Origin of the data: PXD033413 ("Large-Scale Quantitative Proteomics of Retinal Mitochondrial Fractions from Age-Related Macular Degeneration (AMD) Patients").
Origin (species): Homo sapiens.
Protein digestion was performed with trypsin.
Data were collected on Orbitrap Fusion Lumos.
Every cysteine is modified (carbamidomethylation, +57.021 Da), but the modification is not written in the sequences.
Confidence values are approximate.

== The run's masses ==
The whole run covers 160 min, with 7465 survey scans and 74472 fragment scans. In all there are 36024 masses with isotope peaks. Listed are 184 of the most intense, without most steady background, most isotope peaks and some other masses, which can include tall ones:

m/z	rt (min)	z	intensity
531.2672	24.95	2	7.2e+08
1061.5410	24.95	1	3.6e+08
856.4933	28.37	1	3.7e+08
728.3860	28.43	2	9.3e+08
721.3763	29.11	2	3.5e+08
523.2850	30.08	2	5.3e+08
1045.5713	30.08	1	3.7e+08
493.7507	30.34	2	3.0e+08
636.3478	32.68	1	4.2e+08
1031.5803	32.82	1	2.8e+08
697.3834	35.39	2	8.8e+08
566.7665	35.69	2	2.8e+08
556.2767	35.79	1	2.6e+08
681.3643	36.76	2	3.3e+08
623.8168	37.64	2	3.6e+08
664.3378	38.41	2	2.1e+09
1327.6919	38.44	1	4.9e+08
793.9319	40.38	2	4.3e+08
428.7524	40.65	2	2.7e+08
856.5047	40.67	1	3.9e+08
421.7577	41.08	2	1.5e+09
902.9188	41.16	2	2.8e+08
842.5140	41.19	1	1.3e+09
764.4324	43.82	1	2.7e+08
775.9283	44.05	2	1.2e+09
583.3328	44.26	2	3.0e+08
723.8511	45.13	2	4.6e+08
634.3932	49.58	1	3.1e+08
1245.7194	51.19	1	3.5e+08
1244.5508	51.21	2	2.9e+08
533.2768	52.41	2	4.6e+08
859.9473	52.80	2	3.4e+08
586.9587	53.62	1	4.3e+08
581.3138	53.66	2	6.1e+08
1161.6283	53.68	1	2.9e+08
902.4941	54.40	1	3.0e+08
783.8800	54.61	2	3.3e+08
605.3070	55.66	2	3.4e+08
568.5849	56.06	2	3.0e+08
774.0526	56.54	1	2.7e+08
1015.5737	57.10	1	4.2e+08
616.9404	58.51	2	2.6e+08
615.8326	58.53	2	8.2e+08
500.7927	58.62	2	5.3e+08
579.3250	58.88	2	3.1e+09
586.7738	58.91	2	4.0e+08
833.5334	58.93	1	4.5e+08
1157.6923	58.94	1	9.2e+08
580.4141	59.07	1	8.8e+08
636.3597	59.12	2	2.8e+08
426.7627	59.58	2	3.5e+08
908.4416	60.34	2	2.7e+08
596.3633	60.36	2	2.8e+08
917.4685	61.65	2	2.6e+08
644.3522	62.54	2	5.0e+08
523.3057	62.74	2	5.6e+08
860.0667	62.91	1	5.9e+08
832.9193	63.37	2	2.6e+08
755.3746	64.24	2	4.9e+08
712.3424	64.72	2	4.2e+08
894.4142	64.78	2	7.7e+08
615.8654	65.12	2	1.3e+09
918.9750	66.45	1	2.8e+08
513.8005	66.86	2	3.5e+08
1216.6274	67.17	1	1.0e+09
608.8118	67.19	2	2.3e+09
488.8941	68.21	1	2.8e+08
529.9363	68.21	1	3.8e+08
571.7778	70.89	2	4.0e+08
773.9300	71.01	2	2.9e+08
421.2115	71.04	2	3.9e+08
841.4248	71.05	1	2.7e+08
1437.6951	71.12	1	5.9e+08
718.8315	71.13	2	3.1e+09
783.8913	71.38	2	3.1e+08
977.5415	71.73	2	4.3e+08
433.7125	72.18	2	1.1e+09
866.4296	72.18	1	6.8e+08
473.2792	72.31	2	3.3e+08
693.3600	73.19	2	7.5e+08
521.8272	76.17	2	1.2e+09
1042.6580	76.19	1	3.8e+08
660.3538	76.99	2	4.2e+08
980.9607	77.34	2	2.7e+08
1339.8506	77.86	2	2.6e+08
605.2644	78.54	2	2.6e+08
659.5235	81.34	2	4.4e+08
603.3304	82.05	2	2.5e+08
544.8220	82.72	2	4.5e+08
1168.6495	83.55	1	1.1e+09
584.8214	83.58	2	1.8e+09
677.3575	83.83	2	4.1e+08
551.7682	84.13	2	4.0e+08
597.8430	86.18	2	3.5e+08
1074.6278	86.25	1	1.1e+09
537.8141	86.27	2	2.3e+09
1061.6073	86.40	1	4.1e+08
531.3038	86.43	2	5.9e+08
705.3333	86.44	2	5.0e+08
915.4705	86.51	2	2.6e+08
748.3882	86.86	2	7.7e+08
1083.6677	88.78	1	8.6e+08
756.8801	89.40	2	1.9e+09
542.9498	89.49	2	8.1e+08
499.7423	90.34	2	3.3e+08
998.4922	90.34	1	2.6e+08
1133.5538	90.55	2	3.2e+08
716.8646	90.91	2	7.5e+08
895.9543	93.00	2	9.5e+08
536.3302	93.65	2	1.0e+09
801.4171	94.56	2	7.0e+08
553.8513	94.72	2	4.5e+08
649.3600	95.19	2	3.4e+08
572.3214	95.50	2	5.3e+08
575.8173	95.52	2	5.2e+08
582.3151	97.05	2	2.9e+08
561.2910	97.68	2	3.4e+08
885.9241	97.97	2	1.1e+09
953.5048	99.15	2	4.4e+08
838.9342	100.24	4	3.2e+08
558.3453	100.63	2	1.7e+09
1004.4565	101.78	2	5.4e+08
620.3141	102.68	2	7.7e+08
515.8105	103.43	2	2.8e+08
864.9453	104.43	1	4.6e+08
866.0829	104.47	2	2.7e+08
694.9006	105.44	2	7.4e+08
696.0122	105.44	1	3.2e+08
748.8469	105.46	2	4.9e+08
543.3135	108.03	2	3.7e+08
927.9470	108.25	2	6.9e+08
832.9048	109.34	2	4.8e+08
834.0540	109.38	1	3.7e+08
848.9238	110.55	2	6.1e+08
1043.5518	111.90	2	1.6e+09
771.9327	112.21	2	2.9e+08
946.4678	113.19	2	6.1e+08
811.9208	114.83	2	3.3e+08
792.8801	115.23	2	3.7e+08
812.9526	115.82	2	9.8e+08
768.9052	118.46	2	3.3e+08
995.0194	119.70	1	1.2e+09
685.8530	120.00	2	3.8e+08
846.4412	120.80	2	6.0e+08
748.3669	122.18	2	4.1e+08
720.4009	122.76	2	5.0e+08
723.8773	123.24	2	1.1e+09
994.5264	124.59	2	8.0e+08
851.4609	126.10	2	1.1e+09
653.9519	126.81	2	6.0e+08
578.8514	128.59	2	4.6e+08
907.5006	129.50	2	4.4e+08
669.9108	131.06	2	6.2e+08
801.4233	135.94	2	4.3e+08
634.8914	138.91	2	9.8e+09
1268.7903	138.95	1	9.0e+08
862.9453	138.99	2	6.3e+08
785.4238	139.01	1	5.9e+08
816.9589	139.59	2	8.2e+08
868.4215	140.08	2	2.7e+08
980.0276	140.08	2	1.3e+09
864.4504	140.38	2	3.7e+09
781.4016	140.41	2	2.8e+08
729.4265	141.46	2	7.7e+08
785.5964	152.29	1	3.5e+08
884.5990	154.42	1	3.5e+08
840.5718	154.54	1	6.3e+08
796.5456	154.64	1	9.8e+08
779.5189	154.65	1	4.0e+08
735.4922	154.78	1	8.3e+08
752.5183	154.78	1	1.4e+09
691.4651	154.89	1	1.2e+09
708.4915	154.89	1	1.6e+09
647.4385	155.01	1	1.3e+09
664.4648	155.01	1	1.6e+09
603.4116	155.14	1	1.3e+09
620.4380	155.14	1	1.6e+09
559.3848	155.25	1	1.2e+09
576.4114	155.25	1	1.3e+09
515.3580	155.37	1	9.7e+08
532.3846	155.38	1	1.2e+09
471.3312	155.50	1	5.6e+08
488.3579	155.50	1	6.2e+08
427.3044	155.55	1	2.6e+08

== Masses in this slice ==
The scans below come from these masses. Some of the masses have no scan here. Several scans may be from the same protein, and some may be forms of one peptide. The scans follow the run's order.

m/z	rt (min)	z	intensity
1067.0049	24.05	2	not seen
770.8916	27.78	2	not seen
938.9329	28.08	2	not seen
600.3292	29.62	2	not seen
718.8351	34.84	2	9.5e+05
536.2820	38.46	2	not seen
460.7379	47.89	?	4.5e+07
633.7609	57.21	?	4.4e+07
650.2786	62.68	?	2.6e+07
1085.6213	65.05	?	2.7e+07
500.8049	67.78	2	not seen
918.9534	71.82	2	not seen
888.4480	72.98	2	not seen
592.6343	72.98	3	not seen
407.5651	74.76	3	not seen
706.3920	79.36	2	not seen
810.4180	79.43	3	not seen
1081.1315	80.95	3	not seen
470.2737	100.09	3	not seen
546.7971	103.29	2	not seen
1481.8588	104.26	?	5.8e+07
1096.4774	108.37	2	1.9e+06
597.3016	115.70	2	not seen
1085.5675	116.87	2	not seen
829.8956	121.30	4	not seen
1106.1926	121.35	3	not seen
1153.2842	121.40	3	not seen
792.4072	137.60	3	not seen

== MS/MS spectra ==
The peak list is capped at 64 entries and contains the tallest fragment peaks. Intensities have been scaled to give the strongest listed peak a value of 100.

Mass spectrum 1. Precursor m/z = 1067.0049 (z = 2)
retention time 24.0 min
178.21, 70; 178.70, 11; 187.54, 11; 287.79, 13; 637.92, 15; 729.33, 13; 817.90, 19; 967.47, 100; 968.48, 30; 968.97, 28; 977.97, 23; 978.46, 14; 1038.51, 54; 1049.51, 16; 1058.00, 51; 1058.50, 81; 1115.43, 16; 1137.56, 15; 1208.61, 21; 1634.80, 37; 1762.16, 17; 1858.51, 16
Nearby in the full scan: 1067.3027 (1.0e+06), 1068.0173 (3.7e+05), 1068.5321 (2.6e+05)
ID: QPDGTPGGSGAAVAPAAGQGSHSR
Reliability: 60%
From: Polypeptide N-acetylgalactosaminyltransferase 10 (GALNT10, Q86SR1), if the peptide is right
Annotation:
817.90	y19(2+)
967.47	y10
1038.51	y11
1058.00	prec-H2O(2+)
1058.50	prec-NH3(2+)
1137.56	y12
1208.61	y13
1634.80	y19

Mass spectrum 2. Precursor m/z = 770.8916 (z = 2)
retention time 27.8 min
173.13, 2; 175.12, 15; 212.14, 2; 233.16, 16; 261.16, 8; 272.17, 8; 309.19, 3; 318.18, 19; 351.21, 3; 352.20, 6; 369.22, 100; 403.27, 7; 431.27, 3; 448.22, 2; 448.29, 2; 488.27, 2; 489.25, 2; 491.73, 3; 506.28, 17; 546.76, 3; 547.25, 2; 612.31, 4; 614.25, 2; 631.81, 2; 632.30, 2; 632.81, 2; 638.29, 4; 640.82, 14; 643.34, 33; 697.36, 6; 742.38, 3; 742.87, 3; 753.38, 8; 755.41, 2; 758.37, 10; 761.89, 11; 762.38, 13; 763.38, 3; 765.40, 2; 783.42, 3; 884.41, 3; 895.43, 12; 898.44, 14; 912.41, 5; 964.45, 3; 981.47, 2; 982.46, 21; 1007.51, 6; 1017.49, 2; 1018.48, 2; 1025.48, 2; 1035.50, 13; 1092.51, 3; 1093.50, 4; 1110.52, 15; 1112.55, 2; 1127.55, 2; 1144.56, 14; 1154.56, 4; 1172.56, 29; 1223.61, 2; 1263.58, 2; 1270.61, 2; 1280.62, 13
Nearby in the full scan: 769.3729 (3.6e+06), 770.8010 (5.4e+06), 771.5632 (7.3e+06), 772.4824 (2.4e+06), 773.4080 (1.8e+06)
ID: FLGLQSHDHHPPR
Reliability: 99%
From: Bestrophin-1 (BEST1, O76090)
Annotation:
175.12	y1
233.16	a2
261.16	b2
272.17	y2
318.18	b3
351.21	y3-H2O
352.20	y3-NH3
369.22	y3
403.27	a4
431.27	b4
448.22	y7(2+)
488.27	y4-H2O
489.25	y4-NH3
491.73	y8(2+)
506.28	y4
546.76	y9-H2O(2+)
547.25	y9-NH3(2+)
612.31	y10(2+)
631.81	y11-H2O(2+)
632.30	y11-NH3(2+)
632.81	y11-NH3(2+) isotope
640.82	y11(2+)
643.34	y5
697.36	y12(2+)
758.37	y6
761.89	prec-H2O(2+)
762.38	prec-NH3(2+)
765.40	b7-H2O
783.42	b7
895.43	y7
898.44	b8
964.45	y8-H2O
982.46	y8
1007.51	a9
1017.49	b9-H2O
1018.48	b9-NH3
1035.50	b9
1092.51	y9-H2O
1093.50	y9-NH3
1110.52	y9
1144.56	a10
1154.56	b10-H2O
1172.56	b10
1223.61	y10
1280.62	y11

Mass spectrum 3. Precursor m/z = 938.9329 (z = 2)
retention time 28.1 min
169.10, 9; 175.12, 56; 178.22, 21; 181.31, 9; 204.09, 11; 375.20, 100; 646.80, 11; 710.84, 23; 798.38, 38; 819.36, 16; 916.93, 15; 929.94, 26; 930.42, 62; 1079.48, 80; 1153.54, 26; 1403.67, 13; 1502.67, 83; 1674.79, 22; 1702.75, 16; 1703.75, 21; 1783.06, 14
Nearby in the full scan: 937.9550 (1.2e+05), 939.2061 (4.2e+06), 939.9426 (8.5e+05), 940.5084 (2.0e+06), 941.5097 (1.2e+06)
ID: VGNGEQGRPYPMTDAER
Reliability: 90%
From: Polypeptide N-acetylgalactosaminyltransferase 10 (GALNT10, Q86SR1)
Annotation:
175.12	y1
375.20	y3
646.80	y11(2+)
710.84	y12(2+)
798.38	b8
819.36	y7
930.42	prec-NH3(2+)
1079.48	y9
1502.67	b14
1702.75	b16
1703.75	y15-NH3

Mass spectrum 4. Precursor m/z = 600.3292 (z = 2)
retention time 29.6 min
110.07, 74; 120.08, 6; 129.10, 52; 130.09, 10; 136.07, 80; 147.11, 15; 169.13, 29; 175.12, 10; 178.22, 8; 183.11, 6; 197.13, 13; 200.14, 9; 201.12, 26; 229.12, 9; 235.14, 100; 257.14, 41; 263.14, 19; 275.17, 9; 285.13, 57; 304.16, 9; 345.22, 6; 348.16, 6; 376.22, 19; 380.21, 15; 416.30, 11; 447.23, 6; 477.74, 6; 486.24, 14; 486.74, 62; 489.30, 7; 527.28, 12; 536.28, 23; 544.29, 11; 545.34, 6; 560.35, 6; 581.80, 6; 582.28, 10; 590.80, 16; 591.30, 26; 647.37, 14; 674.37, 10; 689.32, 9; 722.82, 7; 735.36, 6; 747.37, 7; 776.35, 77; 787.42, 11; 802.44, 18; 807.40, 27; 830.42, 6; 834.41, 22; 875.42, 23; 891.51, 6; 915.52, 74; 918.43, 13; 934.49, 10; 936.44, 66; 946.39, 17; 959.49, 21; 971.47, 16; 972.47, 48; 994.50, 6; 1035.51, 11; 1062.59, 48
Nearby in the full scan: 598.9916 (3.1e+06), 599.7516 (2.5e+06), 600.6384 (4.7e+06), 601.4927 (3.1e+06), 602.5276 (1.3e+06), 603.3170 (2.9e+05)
ID: HFLQEELRK
Reliability: 99%
From: GRAM domain-containing protein 4 (GRAMD4, Q6IC98)
Annotation:
110.07	immonium H
120.08	immonium F
129.10	y1-H2O
130.09	y1-NH3
147.11	y1
257.14	a2
285.13	b2
380.21	b3-H2O
416.30	y3
527.28	b8(2+)
545.34	y4
674.37	y5
802.44	y6
915.52	y7
1062.59	y8

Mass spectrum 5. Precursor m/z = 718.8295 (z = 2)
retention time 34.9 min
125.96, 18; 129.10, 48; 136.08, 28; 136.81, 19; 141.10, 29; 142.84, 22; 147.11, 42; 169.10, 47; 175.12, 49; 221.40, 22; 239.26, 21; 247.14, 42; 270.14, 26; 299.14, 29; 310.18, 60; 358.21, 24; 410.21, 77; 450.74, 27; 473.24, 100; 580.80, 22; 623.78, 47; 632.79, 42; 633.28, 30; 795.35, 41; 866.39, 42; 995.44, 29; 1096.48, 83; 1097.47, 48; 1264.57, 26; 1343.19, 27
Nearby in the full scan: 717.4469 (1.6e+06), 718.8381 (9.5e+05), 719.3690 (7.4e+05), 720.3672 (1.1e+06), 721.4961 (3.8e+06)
ID: ATPATEAGFEDEAK
Reliability: 99%
From: Sterol regulatory element-binding protein 2 (SREBF2, Q12772)
Annotation:
129.10	y1-H2O
147.11	y1
270.14	b3
623.78	y12-H2O(2+)
632.79	y12(2+)
795.35	y7
866.39	y8
995.44	y9
1096.48	y10
1264.57	y12

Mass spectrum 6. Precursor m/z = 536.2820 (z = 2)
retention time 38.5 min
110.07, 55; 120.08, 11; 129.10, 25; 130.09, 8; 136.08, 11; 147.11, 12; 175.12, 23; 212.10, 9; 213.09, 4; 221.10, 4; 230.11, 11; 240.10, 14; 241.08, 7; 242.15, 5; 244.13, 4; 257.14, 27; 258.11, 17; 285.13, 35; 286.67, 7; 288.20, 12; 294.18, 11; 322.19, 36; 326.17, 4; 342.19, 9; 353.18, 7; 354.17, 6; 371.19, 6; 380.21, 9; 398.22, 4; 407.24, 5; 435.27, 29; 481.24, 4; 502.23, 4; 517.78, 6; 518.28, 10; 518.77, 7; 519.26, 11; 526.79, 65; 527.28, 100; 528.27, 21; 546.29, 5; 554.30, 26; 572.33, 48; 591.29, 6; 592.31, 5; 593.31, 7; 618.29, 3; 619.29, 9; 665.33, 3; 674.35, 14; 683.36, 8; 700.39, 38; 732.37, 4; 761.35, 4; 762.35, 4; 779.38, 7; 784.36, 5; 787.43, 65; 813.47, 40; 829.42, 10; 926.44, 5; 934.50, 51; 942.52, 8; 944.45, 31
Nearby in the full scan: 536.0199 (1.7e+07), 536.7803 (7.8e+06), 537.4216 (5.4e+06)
Compared with scan 4, the neutral mass is about 128.09 Da lighter. Recurring here: scan 4's b2. Shifted by that mass: that scan's y3 to 288.20 (y2 here), y5 to 546.29 (y4 here), y6 to 674.35 (y5 here), y7 to 787.43 (y6 here), y8 to 934.50 (y7 here).
ID: HFLQEELR
Reliability: 99%
From: GRAM domain-containing protein 4 (GRAMD4, Q6IC98)
Annotation:
110.07	immonium H
120.08	immonium F
175.12	y1
242.15	int(LQ)
257.14	a2
285.13	b2
288.20	y2
380.21	b3-H2O
398.22	b3
527.28	prec-H2O(2+)
528.27	y4-H2O
546.29	y4
674.35	y5
784.36	b6
787.43	y6
934.50	y7
Apparently also in the isolation window: QEIQHLFR, charge 2, m/z 535.79; its peaks: b2 258.11, y2 322.19, b3 371.19, y3 435.27, y4 572.33, y5 700.39, y6 813.47, y7 942.52

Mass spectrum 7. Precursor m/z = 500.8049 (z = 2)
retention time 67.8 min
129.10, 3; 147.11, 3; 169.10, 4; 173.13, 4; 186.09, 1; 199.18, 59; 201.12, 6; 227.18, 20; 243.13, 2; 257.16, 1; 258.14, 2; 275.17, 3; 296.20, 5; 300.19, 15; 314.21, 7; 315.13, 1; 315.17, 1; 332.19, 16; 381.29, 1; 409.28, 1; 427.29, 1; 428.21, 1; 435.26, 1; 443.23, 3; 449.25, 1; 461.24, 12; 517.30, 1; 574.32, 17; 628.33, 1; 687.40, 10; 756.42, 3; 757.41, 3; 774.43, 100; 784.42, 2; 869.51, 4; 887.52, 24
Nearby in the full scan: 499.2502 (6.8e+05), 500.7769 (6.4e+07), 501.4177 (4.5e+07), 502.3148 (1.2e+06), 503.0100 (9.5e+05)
ID: ILSLLEGQK
Reliability: 99%
From: Aldehyde dehydrogenase family 3 member A2 (ALDH3A2, P51648)
Annotation:
129.10	y1-H2O
147.11	y1
173.13	int(LS-CO)
186.09	int(GQ)
199.18	a2
201.12	int(LS)
227.18	b2
243.13	int(LE)
257.16	y2-H2O
258.14	y2-NH3
275.17	y2
296.20	b3-H2O
314.21	b3
315.13	int(EGQ)
315.17	y3-NH3
332.19	y3
409.28	b4-H2O
427.29	b4
428.21	int(LEGQ)
435.26	y8-H2O(2+)
461.24	y4
574.32	y5
687.40	y6
756.42	y7-H2O
757.41	y7-NH3
774.43	y7
869.51	y8-H2O
887.52	y8

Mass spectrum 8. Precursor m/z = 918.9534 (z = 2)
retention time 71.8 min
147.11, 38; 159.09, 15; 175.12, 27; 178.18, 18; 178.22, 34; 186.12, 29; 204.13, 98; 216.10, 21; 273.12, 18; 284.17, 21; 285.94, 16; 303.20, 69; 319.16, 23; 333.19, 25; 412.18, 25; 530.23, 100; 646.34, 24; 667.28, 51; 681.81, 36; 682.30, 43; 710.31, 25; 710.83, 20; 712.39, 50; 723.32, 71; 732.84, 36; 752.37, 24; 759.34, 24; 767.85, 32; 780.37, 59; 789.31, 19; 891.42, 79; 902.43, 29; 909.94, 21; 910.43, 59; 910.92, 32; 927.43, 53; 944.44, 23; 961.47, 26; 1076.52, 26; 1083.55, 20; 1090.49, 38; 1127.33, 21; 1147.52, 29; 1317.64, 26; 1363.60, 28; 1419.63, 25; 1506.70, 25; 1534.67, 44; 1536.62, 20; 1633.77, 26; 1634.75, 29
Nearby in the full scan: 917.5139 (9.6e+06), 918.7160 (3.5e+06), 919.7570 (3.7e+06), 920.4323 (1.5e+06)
ID: (pyro)-QRFDHIFYTGNTAVGK
Reliability: 99%
From: Aldehyde dehydrogenase family 3 member A2 (ALDH3A2, P51648)
Annotation:
147.11	y1
186.12	y2-H2O
204.13	y2
216.10	int(NT)
273.12	int(TGN)
303.20	y3
412.18	int(FYT)
530.23	b4
646.34	y7
667.28	b5
681.81	b11(2+)
723.32	b12-H2O(2+)
752.37	a6
759.34	b13-NH3(2+)
767.85	b13(2+)
780.37	b6
909.94	prec-H2O(2+)
910.43	prec-NH3(2+)
927.43	b7
1090.49	b8
1506.70	a13
1534.67	b13
1633.77	b14

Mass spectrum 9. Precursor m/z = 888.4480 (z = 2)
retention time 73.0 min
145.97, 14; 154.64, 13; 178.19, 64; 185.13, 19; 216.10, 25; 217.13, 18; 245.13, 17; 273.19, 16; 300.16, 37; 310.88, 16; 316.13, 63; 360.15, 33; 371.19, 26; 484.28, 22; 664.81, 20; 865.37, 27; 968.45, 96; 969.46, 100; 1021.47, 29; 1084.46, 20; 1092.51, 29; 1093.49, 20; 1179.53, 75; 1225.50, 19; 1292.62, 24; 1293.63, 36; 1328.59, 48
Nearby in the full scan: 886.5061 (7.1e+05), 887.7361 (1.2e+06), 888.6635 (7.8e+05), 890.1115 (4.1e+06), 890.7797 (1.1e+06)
ID: AIGELLSAGVVDQHETH
Reliability: 90%
From: Succinyl-CoA:glutarate CoA-transferase (SUGCT, Q9HAC7)
Annotation:
185.13	b2
300.16	int(IGE)
371.19	b4
484.28	b5
865.37	y7
1021.47	y9
1092.51	y10
1179.53	y11
1292.62	y12
1293.63	y12 isotope

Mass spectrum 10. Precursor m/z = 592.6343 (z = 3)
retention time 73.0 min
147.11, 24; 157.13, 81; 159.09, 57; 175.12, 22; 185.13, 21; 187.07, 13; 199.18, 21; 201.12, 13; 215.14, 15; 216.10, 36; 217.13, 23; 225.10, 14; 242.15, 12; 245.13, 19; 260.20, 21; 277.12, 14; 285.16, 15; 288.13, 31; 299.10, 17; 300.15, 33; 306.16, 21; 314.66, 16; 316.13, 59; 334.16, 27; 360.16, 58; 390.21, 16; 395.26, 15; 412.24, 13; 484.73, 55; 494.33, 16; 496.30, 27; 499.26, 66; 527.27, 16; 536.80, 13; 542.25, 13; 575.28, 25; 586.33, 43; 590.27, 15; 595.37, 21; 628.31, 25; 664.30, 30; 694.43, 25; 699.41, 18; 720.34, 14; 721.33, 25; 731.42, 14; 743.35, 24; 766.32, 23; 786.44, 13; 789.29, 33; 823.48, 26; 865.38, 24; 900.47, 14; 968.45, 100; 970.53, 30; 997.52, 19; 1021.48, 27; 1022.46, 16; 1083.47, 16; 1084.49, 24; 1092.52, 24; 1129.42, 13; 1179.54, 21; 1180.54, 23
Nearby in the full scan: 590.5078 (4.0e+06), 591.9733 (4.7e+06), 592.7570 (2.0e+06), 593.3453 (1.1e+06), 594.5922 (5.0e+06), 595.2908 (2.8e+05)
Same neutral mass as scan 9, in a different charge state and at about the same time. Shared peaks include scan 9's b2, y7, y9, y10 and y11.
ID: AIGELLSAGVVDQHETH
Reliability: 90%
From: Succinyl-CoA:glutarate CoA-transferase (SUGCT, Q9HAC7)
Annotation:
157.13	a2
185.13	b2
242.15	b3
590.27	y11(2+)
766.32	y6
865.38	y7
1021.48	y9
1092.52	y10
1179.54	y11
1180.54	y11 isotope

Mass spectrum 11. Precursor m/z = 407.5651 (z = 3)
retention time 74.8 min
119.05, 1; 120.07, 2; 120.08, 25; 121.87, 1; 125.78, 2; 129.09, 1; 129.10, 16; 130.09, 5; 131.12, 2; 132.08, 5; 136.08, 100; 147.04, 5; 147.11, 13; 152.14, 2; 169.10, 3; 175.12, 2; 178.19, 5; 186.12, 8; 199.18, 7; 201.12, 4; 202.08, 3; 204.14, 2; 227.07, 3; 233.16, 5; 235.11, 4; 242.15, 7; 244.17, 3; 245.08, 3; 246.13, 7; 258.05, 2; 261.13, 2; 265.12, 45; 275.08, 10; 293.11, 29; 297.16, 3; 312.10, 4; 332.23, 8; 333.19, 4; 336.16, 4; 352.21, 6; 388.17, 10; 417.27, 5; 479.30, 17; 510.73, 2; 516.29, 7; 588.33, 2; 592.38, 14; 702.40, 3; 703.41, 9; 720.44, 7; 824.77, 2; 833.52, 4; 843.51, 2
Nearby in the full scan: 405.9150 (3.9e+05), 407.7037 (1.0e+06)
ID: NCILQLFGKK
Reliability: 99%
From: Medium-wave-sensitive opsin 2 (OPN1MW2, P0DN77) (or a close relative)
Annotation:
120.08	immonium F
129.10	y1-H2O
130.09	y1-NH3
147.11	y1
258.05	b2-NH3
275.08	b2
332.23	y3
333.19	int(FGK)
352.21	y6-NH3(2+)
388.17	b3
417.27	y7(2+)
479.30	y4
592.38	y5
703.41	y6-NH3
720.44	y6
833.52	y7

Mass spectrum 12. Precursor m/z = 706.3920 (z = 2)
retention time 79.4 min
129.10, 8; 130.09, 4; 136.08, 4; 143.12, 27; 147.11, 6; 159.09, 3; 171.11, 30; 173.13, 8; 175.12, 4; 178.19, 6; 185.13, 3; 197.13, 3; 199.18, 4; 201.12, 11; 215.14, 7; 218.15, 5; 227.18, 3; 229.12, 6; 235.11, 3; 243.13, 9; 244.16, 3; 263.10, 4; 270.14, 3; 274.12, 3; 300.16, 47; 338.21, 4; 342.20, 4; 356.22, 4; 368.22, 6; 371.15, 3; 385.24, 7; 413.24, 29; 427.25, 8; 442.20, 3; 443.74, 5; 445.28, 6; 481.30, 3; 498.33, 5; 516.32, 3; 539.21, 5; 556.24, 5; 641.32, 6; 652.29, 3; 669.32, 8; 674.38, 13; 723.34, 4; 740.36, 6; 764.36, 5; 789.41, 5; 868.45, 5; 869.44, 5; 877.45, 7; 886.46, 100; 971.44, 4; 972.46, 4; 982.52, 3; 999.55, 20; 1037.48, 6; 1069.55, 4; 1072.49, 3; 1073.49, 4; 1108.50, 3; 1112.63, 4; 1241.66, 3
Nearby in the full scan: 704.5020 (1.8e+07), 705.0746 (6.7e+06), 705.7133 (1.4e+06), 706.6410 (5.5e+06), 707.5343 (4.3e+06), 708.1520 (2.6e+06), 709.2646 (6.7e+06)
ID: AVELLPDGTANLAK
Reliability: 99%
From: Coiled-coil domain-containing protein 22 (CCDC22, O60826)
Annotation:
129.10	y1-H2O
130.09	y1-NH3
143.12	a2
147.11	y1
171.11	b2
185.13	int(LA)
199.18	int(LL-CO)
201.12	y2-NH3
215.14	int(EL-CO)
218.15	y2
227.18	int(LL)
229.12	int(VE)
243.13	int(EL)
300.16	b3
338.21	int(ELL-H2O)
342.20	int(VEL)
356.22	int(ELL)
371.15	int(PDGT)
385.24	a4
413.24	b4
442.20	int(PDGTA)
443.74	y9(2+)
445.28	y4
556.24	int(PDGTAN)
674.38	y7
789.41	y8
868.45	y9-H2O
869.44	y9-NH3
886.46	y9
982.52	y10-NH3
999.55	y10
1112.63	y11
1241.66	y12

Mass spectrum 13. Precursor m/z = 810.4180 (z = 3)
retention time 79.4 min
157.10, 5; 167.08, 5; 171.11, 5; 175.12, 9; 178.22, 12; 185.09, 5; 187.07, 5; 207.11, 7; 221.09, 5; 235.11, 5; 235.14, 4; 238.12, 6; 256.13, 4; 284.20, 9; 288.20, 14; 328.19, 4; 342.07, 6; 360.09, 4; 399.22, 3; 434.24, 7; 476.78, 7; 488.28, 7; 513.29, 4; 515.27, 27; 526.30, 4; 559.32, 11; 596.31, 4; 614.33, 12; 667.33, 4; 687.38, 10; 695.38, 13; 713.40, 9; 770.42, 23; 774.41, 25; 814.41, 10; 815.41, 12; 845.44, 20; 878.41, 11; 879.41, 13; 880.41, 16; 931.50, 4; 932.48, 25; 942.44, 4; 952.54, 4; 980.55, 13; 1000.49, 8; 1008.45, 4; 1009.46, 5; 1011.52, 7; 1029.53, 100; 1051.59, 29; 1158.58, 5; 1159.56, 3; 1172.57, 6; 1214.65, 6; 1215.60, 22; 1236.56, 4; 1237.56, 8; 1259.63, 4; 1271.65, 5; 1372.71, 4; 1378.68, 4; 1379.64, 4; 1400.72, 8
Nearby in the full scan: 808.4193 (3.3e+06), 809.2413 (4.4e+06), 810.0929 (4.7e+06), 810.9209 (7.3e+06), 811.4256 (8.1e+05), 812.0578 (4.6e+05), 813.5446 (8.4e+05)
ID: YVIHTVGPIAYGEPSASQAAELR
Reliability: 99%
From: ADP-ribose glycohydrolase MACROD1 (MACROD1, Q9BQ69)
Annotation:
157.10	int(VG)
167.08	int(PS-H2O)
175.12	y1
185.09	int(PS)
187.07	int(GE)
207.11	int(AY-CO)
221.09	int(YG)
235.11	int(AY)
235.14	a2
238.12	int(PSA-H2O)
256.13	int(PSA)
288.20	y2
434.24	b8(2+)
488.28	y4
513.29	b4
515.27	y10(2+)
526.30	b10(2+)
559.32	y5
596.31	b5-H2O
614.33	b5
687.38	y6
695.38	b6-H2O
713.40	b6
770.42	b7
774.41	y7
845.44	y8
932.48	y9
980.55	b9
1011.52	y10-H2O
1029.53	y10
1051.59	b10
1158.58	y11
1214.65	b11
1215.60	y12
1400.72	b13

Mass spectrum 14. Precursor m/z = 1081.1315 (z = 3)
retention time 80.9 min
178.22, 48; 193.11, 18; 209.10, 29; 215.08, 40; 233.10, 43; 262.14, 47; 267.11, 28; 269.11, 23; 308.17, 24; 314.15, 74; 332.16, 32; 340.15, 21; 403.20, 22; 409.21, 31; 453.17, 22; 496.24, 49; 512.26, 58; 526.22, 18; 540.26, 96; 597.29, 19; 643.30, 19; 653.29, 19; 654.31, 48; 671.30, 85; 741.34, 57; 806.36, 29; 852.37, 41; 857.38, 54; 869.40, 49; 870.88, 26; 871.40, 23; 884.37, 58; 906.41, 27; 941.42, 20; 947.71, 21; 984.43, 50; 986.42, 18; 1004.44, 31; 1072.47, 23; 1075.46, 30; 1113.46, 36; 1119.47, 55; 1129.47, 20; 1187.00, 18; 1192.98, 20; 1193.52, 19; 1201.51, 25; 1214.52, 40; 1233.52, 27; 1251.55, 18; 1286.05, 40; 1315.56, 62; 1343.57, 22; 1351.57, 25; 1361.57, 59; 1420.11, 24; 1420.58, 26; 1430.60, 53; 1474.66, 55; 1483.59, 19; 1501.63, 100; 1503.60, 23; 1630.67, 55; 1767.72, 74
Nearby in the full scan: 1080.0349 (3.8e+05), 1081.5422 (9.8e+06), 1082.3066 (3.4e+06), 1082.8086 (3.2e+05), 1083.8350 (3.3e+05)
ID: MTVAHMWFDNQIHEADTTEDQSGTSFDK
Reliability: 99%
From: Sodium/potassium-transporting ATPase subunit alpha-3 (ATP1A3, P13637)
Annotation:
209.10	int(AH)
215.08	b2-H2O
233.10	b2
262.14	y2
267.11	int(HE)
269.11	int(HM)
308.17	int(VAH)
314.15	b3-H2O
332.16	b3
340.15	int(AHM)
403.20	b4
409.21	y3
453.17	int(HEAD)
496.24	y4
512.26	a5
526.22	int(AHMW)
540.26	b5
597.29	y5
653.29	b6-H2O
654.31	y6
671.30	b6
741.34	y7
806.36	b13(2+)
852.37	y8-NH3
857.38	b7
869.40	y8
870.88	b14(2+)
884.37	y16(2+)
906.41	b15(2+)
984.43	y9
1004.44	b8
1075.46	prec-NH3(3+)
1113.46	y10
1119.47	b9
1187.00	b20(2+)
1214.52	y11
1233.52	b10
1286.05	y22(2+)
1315.56	y12
1343.57	b11-H2O
1351.57	y23(2+)
1361.57	b11
1420.11	y24(2+)
1430.60	y13
1474.66	b12
1501.63	y14
1630.67	y15
1767.72	y16

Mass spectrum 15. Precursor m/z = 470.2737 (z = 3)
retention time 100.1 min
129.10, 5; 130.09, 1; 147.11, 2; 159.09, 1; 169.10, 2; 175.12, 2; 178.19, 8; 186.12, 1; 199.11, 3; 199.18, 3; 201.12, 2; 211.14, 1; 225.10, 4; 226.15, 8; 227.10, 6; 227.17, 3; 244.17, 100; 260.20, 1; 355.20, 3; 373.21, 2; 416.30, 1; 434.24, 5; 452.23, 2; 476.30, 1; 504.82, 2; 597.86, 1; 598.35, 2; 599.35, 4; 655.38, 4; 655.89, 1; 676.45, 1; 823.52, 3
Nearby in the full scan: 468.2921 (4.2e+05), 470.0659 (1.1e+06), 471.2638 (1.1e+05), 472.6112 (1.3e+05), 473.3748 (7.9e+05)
ID: VDWGKFFLLKR
Reliability: 90%
From: Aldehyde dehydrogenase family 3 member A2 (ALDH3A2, P51648)
Annotation:
159.09	immonium W
175.12	y1
416.30	y3
476.30	y7(2+)
504.82	y8(2+)
597.86	y9(2+)
655.38	y10(2+)
676.45	y5
823.52	y6

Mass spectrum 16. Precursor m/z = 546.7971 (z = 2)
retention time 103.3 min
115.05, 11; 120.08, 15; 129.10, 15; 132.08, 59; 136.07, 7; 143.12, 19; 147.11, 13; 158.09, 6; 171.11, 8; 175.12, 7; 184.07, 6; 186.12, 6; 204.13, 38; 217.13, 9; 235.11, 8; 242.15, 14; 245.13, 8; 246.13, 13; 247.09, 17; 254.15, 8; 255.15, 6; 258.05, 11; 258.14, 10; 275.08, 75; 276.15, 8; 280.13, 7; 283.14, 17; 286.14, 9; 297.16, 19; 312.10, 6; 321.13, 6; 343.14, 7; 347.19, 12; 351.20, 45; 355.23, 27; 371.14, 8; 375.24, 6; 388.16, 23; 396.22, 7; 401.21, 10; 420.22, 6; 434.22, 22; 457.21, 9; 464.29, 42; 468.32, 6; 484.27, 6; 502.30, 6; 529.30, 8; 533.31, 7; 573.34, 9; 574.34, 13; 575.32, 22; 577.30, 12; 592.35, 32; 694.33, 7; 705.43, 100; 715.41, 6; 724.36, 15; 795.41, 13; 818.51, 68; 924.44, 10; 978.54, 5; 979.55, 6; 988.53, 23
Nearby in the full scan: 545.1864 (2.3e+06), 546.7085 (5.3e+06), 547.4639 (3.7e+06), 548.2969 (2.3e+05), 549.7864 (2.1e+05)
Compared with scan 11, this peptide measures about 128.09 Da lighter. Recurring here: scan 11's b2, b3 and y1. Shifted by that mass: that scan's y3 to 204.13 (y2 here), y4 to 351.20 (y3 here), y5 to 464.29 (y4 here), y6 to 592.35 (y5 here), y7 to 705.43 (y6 here).
ID: NCILQLFGK
Reliability: 99%
From: Medium-wave-sensitive opsin 2 (OPN1MW2, P0DN77) (or a close relative)
Annotation:
120.08	immonium F
129.10	y1-H2O
147.11	y1
186.12	y2-H2O
204.13	y2
242.15	int(LQ)
247.09	a2
258.05	b2-NH3
275.08	b2
351.20	y3
355.23	int(ILQ)
371.14	b3-NH3
388.16	b3
464.29	y4
575.32	y5-NH3
592.35	y5
705.43	y6
818.51	y7
978.54	y8
979.55	y8 isotope

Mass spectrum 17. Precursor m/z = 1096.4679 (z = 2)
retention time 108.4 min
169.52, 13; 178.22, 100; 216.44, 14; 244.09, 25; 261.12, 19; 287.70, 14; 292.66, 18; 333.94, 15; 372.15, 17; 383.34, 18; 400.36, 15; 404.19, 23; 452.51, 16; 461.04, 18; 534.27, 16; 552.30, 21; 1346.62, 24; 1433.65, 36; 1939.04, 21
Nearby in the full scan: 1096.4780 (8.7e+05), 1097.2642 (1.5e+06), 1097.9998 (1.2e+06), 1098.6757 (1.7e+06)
ID: AGDQEEESCEFSSALEYLK
Reliability: 90%
From: Sterol regulatory element-binding protein 2 (SREBF2, Q12772)
Annotation:
244.09	b3
372.15	b4
552.30	y4
1346.62	y11
1433.65	y12

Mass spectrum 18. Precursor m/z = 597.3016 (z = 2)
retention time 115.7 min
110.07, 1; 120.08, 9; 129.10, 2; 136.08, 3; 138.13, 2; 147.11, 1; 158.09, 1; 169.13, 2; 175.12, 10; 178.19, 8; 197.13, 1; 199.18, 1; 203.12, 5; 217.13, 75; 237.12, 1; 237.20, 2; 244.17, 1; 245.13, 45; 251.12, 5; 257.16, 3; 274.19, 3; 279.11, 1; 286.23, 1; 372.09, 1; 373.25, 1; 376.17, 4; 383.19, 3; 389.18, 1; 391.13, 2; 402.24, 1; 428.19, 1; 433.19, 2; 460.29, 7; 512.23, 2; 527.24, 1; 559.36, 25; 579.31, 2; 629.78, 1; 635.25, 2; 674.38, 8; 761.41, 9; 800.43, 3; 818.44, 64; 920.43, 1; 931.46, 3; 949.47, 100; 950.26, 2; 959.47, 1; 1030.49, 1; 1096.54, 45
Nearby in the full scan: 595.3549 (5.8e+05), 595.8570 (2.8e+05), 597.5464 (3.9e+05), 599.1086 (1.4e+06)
ID: PFMGSDVSVVR
Reliability: 99%
From: Saccharopine dehydrogenase-like oxidoreductase (SCCPDH, Q8NBX0)
Annotation:
120.08	immonium F
158.09	y1-NH3
175.12	y1
217.13	a2
245.13	b2
251.12	int(FM-CO)
257.16	y2-NH3
274.19	y2
279.11	int(FM)
373.25	y3
376.17	b3
391.13	int(MGSD)
433.19	b4
460.29	y4
559.36	y5
635.25	b6
674.38	y6
761.41	y7
800.43	y8-H2O
818.44	y8
931.46	y9-H2O
949.47	y9
1096.54	y10

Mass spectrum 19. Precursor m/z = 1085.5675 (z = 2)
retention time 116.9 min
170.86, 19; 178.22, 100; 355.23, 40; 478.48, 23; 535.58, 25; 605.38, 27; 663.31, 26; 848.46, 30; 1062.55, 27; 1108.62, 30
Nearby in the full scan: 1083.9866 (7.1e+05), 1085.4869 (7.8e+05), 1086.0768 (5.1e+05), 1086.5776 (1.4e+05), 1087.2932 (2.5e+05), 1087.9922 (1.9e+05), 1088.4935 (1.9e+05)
ID: AVLALHQDLFSLAQQCIDK
Reliability: 90%
From: Serine/threonine-protein kinase mTOR (MTOR, P42345)
Annotation:
355.23	b4
605.38	b6
663.31	y5
848.46	b8
1108.62	b10

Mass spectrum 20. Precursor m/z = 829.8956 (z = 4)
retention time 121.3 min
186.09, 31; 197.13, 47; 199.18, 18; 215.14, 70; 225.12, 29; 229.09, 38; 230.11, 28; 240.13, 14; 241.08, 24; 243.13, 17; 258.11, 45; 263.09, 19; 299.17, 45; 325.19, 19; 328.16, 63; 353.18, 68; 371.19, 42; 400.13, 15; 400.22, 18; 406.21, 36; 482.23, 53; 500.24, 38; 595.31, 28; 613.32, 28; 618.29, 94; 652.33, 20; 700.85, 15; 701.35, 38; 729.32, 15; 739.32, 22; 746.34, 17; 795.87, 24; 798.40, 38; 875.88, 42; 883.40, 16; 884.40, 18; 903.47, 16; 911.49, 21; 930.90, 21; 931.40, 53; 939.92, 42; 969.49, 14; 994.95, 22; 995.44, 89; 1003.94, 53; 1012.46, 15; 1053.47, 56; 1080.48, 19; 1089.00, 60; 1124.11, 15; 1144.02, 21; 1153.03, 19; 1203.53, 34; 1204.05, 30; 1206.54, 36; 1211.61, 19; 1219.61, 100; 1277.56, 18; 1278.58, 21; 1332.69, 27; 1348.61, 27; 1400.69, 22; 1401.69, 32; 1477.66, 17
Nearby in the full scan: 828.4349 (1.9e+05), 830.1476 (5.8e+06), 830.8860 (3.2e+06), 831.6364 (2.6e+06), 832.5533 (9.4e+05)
ID: EIQELGQLTQAVQQCIEAAGHEHQPDMQK
Reliability: 99%
From: Vacuolar protein sorting-associated protein 16 homolog (VPS16, Q9H269)
Annotation:
186.09	int(GQ)
215.14	a2
225.12	b2-H2O
230.11	int(TQ)
243.13	b2
258.11	int(QE)
299.17	int(LGQ)
353.18	b3-H2O
371.19	b3
400.22	int(GQLT)
406.21	y3
482.23	b4-H2O
500.24	b4
595.31	b5-H2O
613.32	b5
618.29	y5
652.33	b6-H2O
729.32	y6-NH3
739.32	y13(2+)
746.34	y6
795.87	y14(2+)
798.40	b7
875.88	y15(2+)
883.40	y7
884.40	y7 isotope
911.49	b8
930.90	y16-H2O(2+)
931.40	y16-NH3(2+)
939.92	y16(2+)
994.95	y17-H2O(2+)
995.44	y8-NH3
1003.94	y17(2+)
1012.46	y8
1053.47	y18(2+)
1080.48	y19-NH3(2+)
1089.00	y19(2+)
1144.02	y20-H2O(2+)
1153.03	y20(2+)
1203.53	y21(2+)
1206.54	y10
1211.61	b11
1277.56	y11
1348.61	y12
1477.66	y13

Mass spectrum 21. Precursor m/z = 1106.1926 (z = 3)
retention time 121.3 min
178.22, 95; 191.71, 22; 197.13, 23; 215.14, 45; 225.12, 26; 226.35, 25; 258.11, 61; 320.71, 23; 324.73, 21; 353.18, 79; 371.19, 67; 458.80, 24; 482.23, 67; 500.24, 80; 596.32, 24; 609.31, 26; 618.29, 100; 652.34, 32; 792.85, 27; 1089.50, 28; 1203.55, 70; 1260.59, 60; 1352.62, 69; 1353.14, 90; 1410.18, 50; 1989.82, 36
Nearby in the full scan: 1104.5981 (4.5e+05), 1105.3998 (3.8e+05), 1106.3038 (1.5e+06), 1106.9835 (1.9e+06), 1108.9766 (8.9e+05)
Same neutral mass as scan 20, at another charge and at about the same time. Recurring here: that scan's b3, b4, y5 and y21(2+).
ID: EIQELGQLTQAVQQCIEAAGHEHQPDMQK
Reliability: 60%
From: Vacuolar protein sorting-associated protein 16 homolog (VPS16, Q9H269), if the peptide is right
Annotation:
215.14	a2
225.12	b2-H2O
258.11	int(QE)
353.18	b3-H2O
371.19	b3
482.23	b4-H2O
500.24	b4
618.29	y5
652.34	b6-H2O
1203.55	y21(2+)
1352.62	y24(2+)
1989.82	y17-NH3

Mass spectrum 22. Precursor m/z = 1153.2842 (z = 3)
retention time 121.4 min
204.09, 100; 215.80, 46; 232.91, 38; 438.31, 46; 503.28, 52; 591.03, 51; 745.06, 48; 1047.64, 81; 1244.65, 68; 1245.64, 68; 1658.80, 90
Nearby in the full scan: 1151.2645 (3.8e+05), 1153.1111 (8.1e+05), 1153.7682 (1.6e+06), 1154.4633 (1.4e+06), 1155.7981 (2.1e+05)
ID: KPVLPALTINPTIAEGPSPTSEGASEANLVDLQK
Reliability: 60%
From: Dual specificity mitogen-activated protein kinase kinase 2 (MAP2K2, P36507), if the peptide is right
Annotation:
438.31	b4
503.28	y4
1047.64	b10
1244.65	y12
1245.64	y12 isotope
1658.80	y16

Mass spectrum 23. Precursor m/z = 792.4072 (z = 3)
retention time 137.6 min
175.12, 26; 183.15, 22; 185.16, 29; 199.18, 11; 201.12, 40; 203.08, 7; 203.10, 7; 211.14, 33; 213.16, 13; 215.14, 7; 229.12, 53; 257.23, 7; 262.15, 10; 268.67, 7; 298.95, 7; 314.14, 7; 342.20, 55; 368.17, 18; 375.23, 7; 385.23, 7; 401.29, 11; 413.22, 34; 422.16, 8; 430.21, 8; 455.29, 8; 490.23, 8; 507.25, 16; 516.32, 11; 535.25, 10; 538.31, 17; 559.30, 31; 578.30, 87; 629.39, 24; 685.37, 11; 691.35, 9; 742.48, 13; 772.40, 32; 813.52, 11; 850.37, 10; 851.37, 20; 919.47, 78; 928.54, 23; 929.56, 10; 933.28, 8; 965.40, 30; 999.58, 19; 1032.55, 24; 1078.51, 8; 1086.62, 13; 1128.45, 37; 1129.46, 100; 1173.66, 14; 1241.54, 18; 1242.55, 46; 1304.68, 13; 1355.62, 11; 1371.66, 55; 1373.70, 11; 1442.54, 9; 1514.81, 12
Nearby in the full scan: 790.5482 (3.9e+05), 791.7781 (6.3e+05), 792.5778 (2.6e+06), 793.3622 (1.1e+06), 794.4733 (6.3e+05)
ID: ETTEQSGKPIMSSADALLDLIR
Reliability: 99%
From: Excitatory amino acid transporter 5 (SLC1A7, O00341)
Annotation:
175.12	y1
203.10	a2
314.14	b3-H2O
401.29	y3
516.32	y4
629.39	y5
742.48	y6
813.52	y7
928.54	y8
999.58	y9
1086.62	y10
1173.66	y11
1304.68	y12
1514.81	y14
Apparently also in the isolation window: DLLLYDCMPWTR, charge 2, m/z 791.87; its peaks: b2 229.12, b4 455.29, y4 559.30, y6 850.37, y7 965.40, y8 1128.45, y9 1241.54

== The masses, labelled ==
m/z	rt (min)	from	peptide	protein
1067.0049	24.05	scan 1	QPDGTPGGSGAAVAPAAGQGSHSR (uncertain)	GALNT10, if the peptide is right
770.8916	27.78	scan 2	FLGLQSHDHHPPR	BEST1
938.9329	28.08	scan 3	VGNGEQGRPYPMTDAER	GALNT10
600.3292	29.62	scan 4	HFLQEELRK	GRAMD4
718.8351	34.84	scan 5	ATPATEAGFEDEAK	SREBF2
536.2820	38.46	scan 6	HFLQEELR	GRAMD4
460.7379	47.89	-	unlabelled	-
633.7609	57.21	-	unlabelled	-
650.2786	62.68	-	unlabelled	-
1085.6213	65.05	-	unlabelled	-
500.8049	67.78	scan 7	ILSLLEGQK	ALDH3A2
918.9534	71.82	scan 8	(pyro)-QRFDHIFYTGNTAVGK	ALDH3A2
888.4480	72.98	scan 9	AIGELLSAGVVDQHETH	SUGCT
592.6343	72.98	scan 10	AIGELLSAGVVDQHETH	SUGCT
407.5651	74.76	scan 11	NCILQLFGKK	OPN1MW2 (or a close relative)
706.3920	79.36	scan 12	AVELLPDGTANLAK	CCDC22
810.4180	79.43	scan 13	YVIHTVGPIAYGEPSASQAAELR	MACROD1
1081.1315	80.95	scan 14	MTVAHMWFDNQIHEADTTEDQSGTSFDK	ATP1A3
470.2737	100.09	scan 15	VDWGKFFLLKR	ALDH3A2
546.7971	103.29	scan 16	NCILQLFGK	OPN1MW2 (or a close relative)
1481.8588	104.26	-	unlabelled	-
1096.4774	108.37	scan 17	AGDQEEESCEFSSALEYLK	SREBF2
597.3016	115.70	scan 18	PFMGSDVSVVR	SCCPDH
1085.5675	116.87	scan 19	AVLALHQDLFSLAQQCIDK	MTOR
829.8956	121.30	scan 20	EIQELGQLTQAVQQCIEAAGHEHQPDMQK	VPS16
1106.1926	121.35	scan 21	EIQELGQLTQAVQQCIEAAGHEHQPDMQK (uncertain)	VPS16, if the peptide is right
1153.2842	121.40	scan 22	KPVLPALTINPTIAEGPSPTSEGASEANLVDLQK (uncertain)	MAP2K2, if the peptide is right
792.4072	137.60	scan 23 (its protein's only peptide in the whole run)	ETTEQSGKPIMSSADALLDLIR	SLC1A7 (rests on one peptide)

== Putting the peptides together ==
- Scans 4 and 6: 2 peptides of GRAM domain-containing protein 4 (GRAMD4, Q6IC98). These scans cover residues 92-100 of its 578 residues.
- Scans 5 and 17: 2 peptides of Sterol regulatory element-binding protein 2 (SREBF2, Q12772). These scans cover residues 647-660 and 824-842 of its 1141 residues.
- Scans 7, 8 and 15: 3 peptides of Aldehyde dehydrogenase family 3 member A2 (ALDH3A2, P51648). These scans cover residues 176-191, 291-299 and 448-458 of its 485 residues.
- Scans 11 and 16: 2 peptides of Medium-wave-sensitive opsin 2 (OPN1MW2, P0DN77). These scans cover residues 331-340 of its 364 residues. Each could also come from a close relative.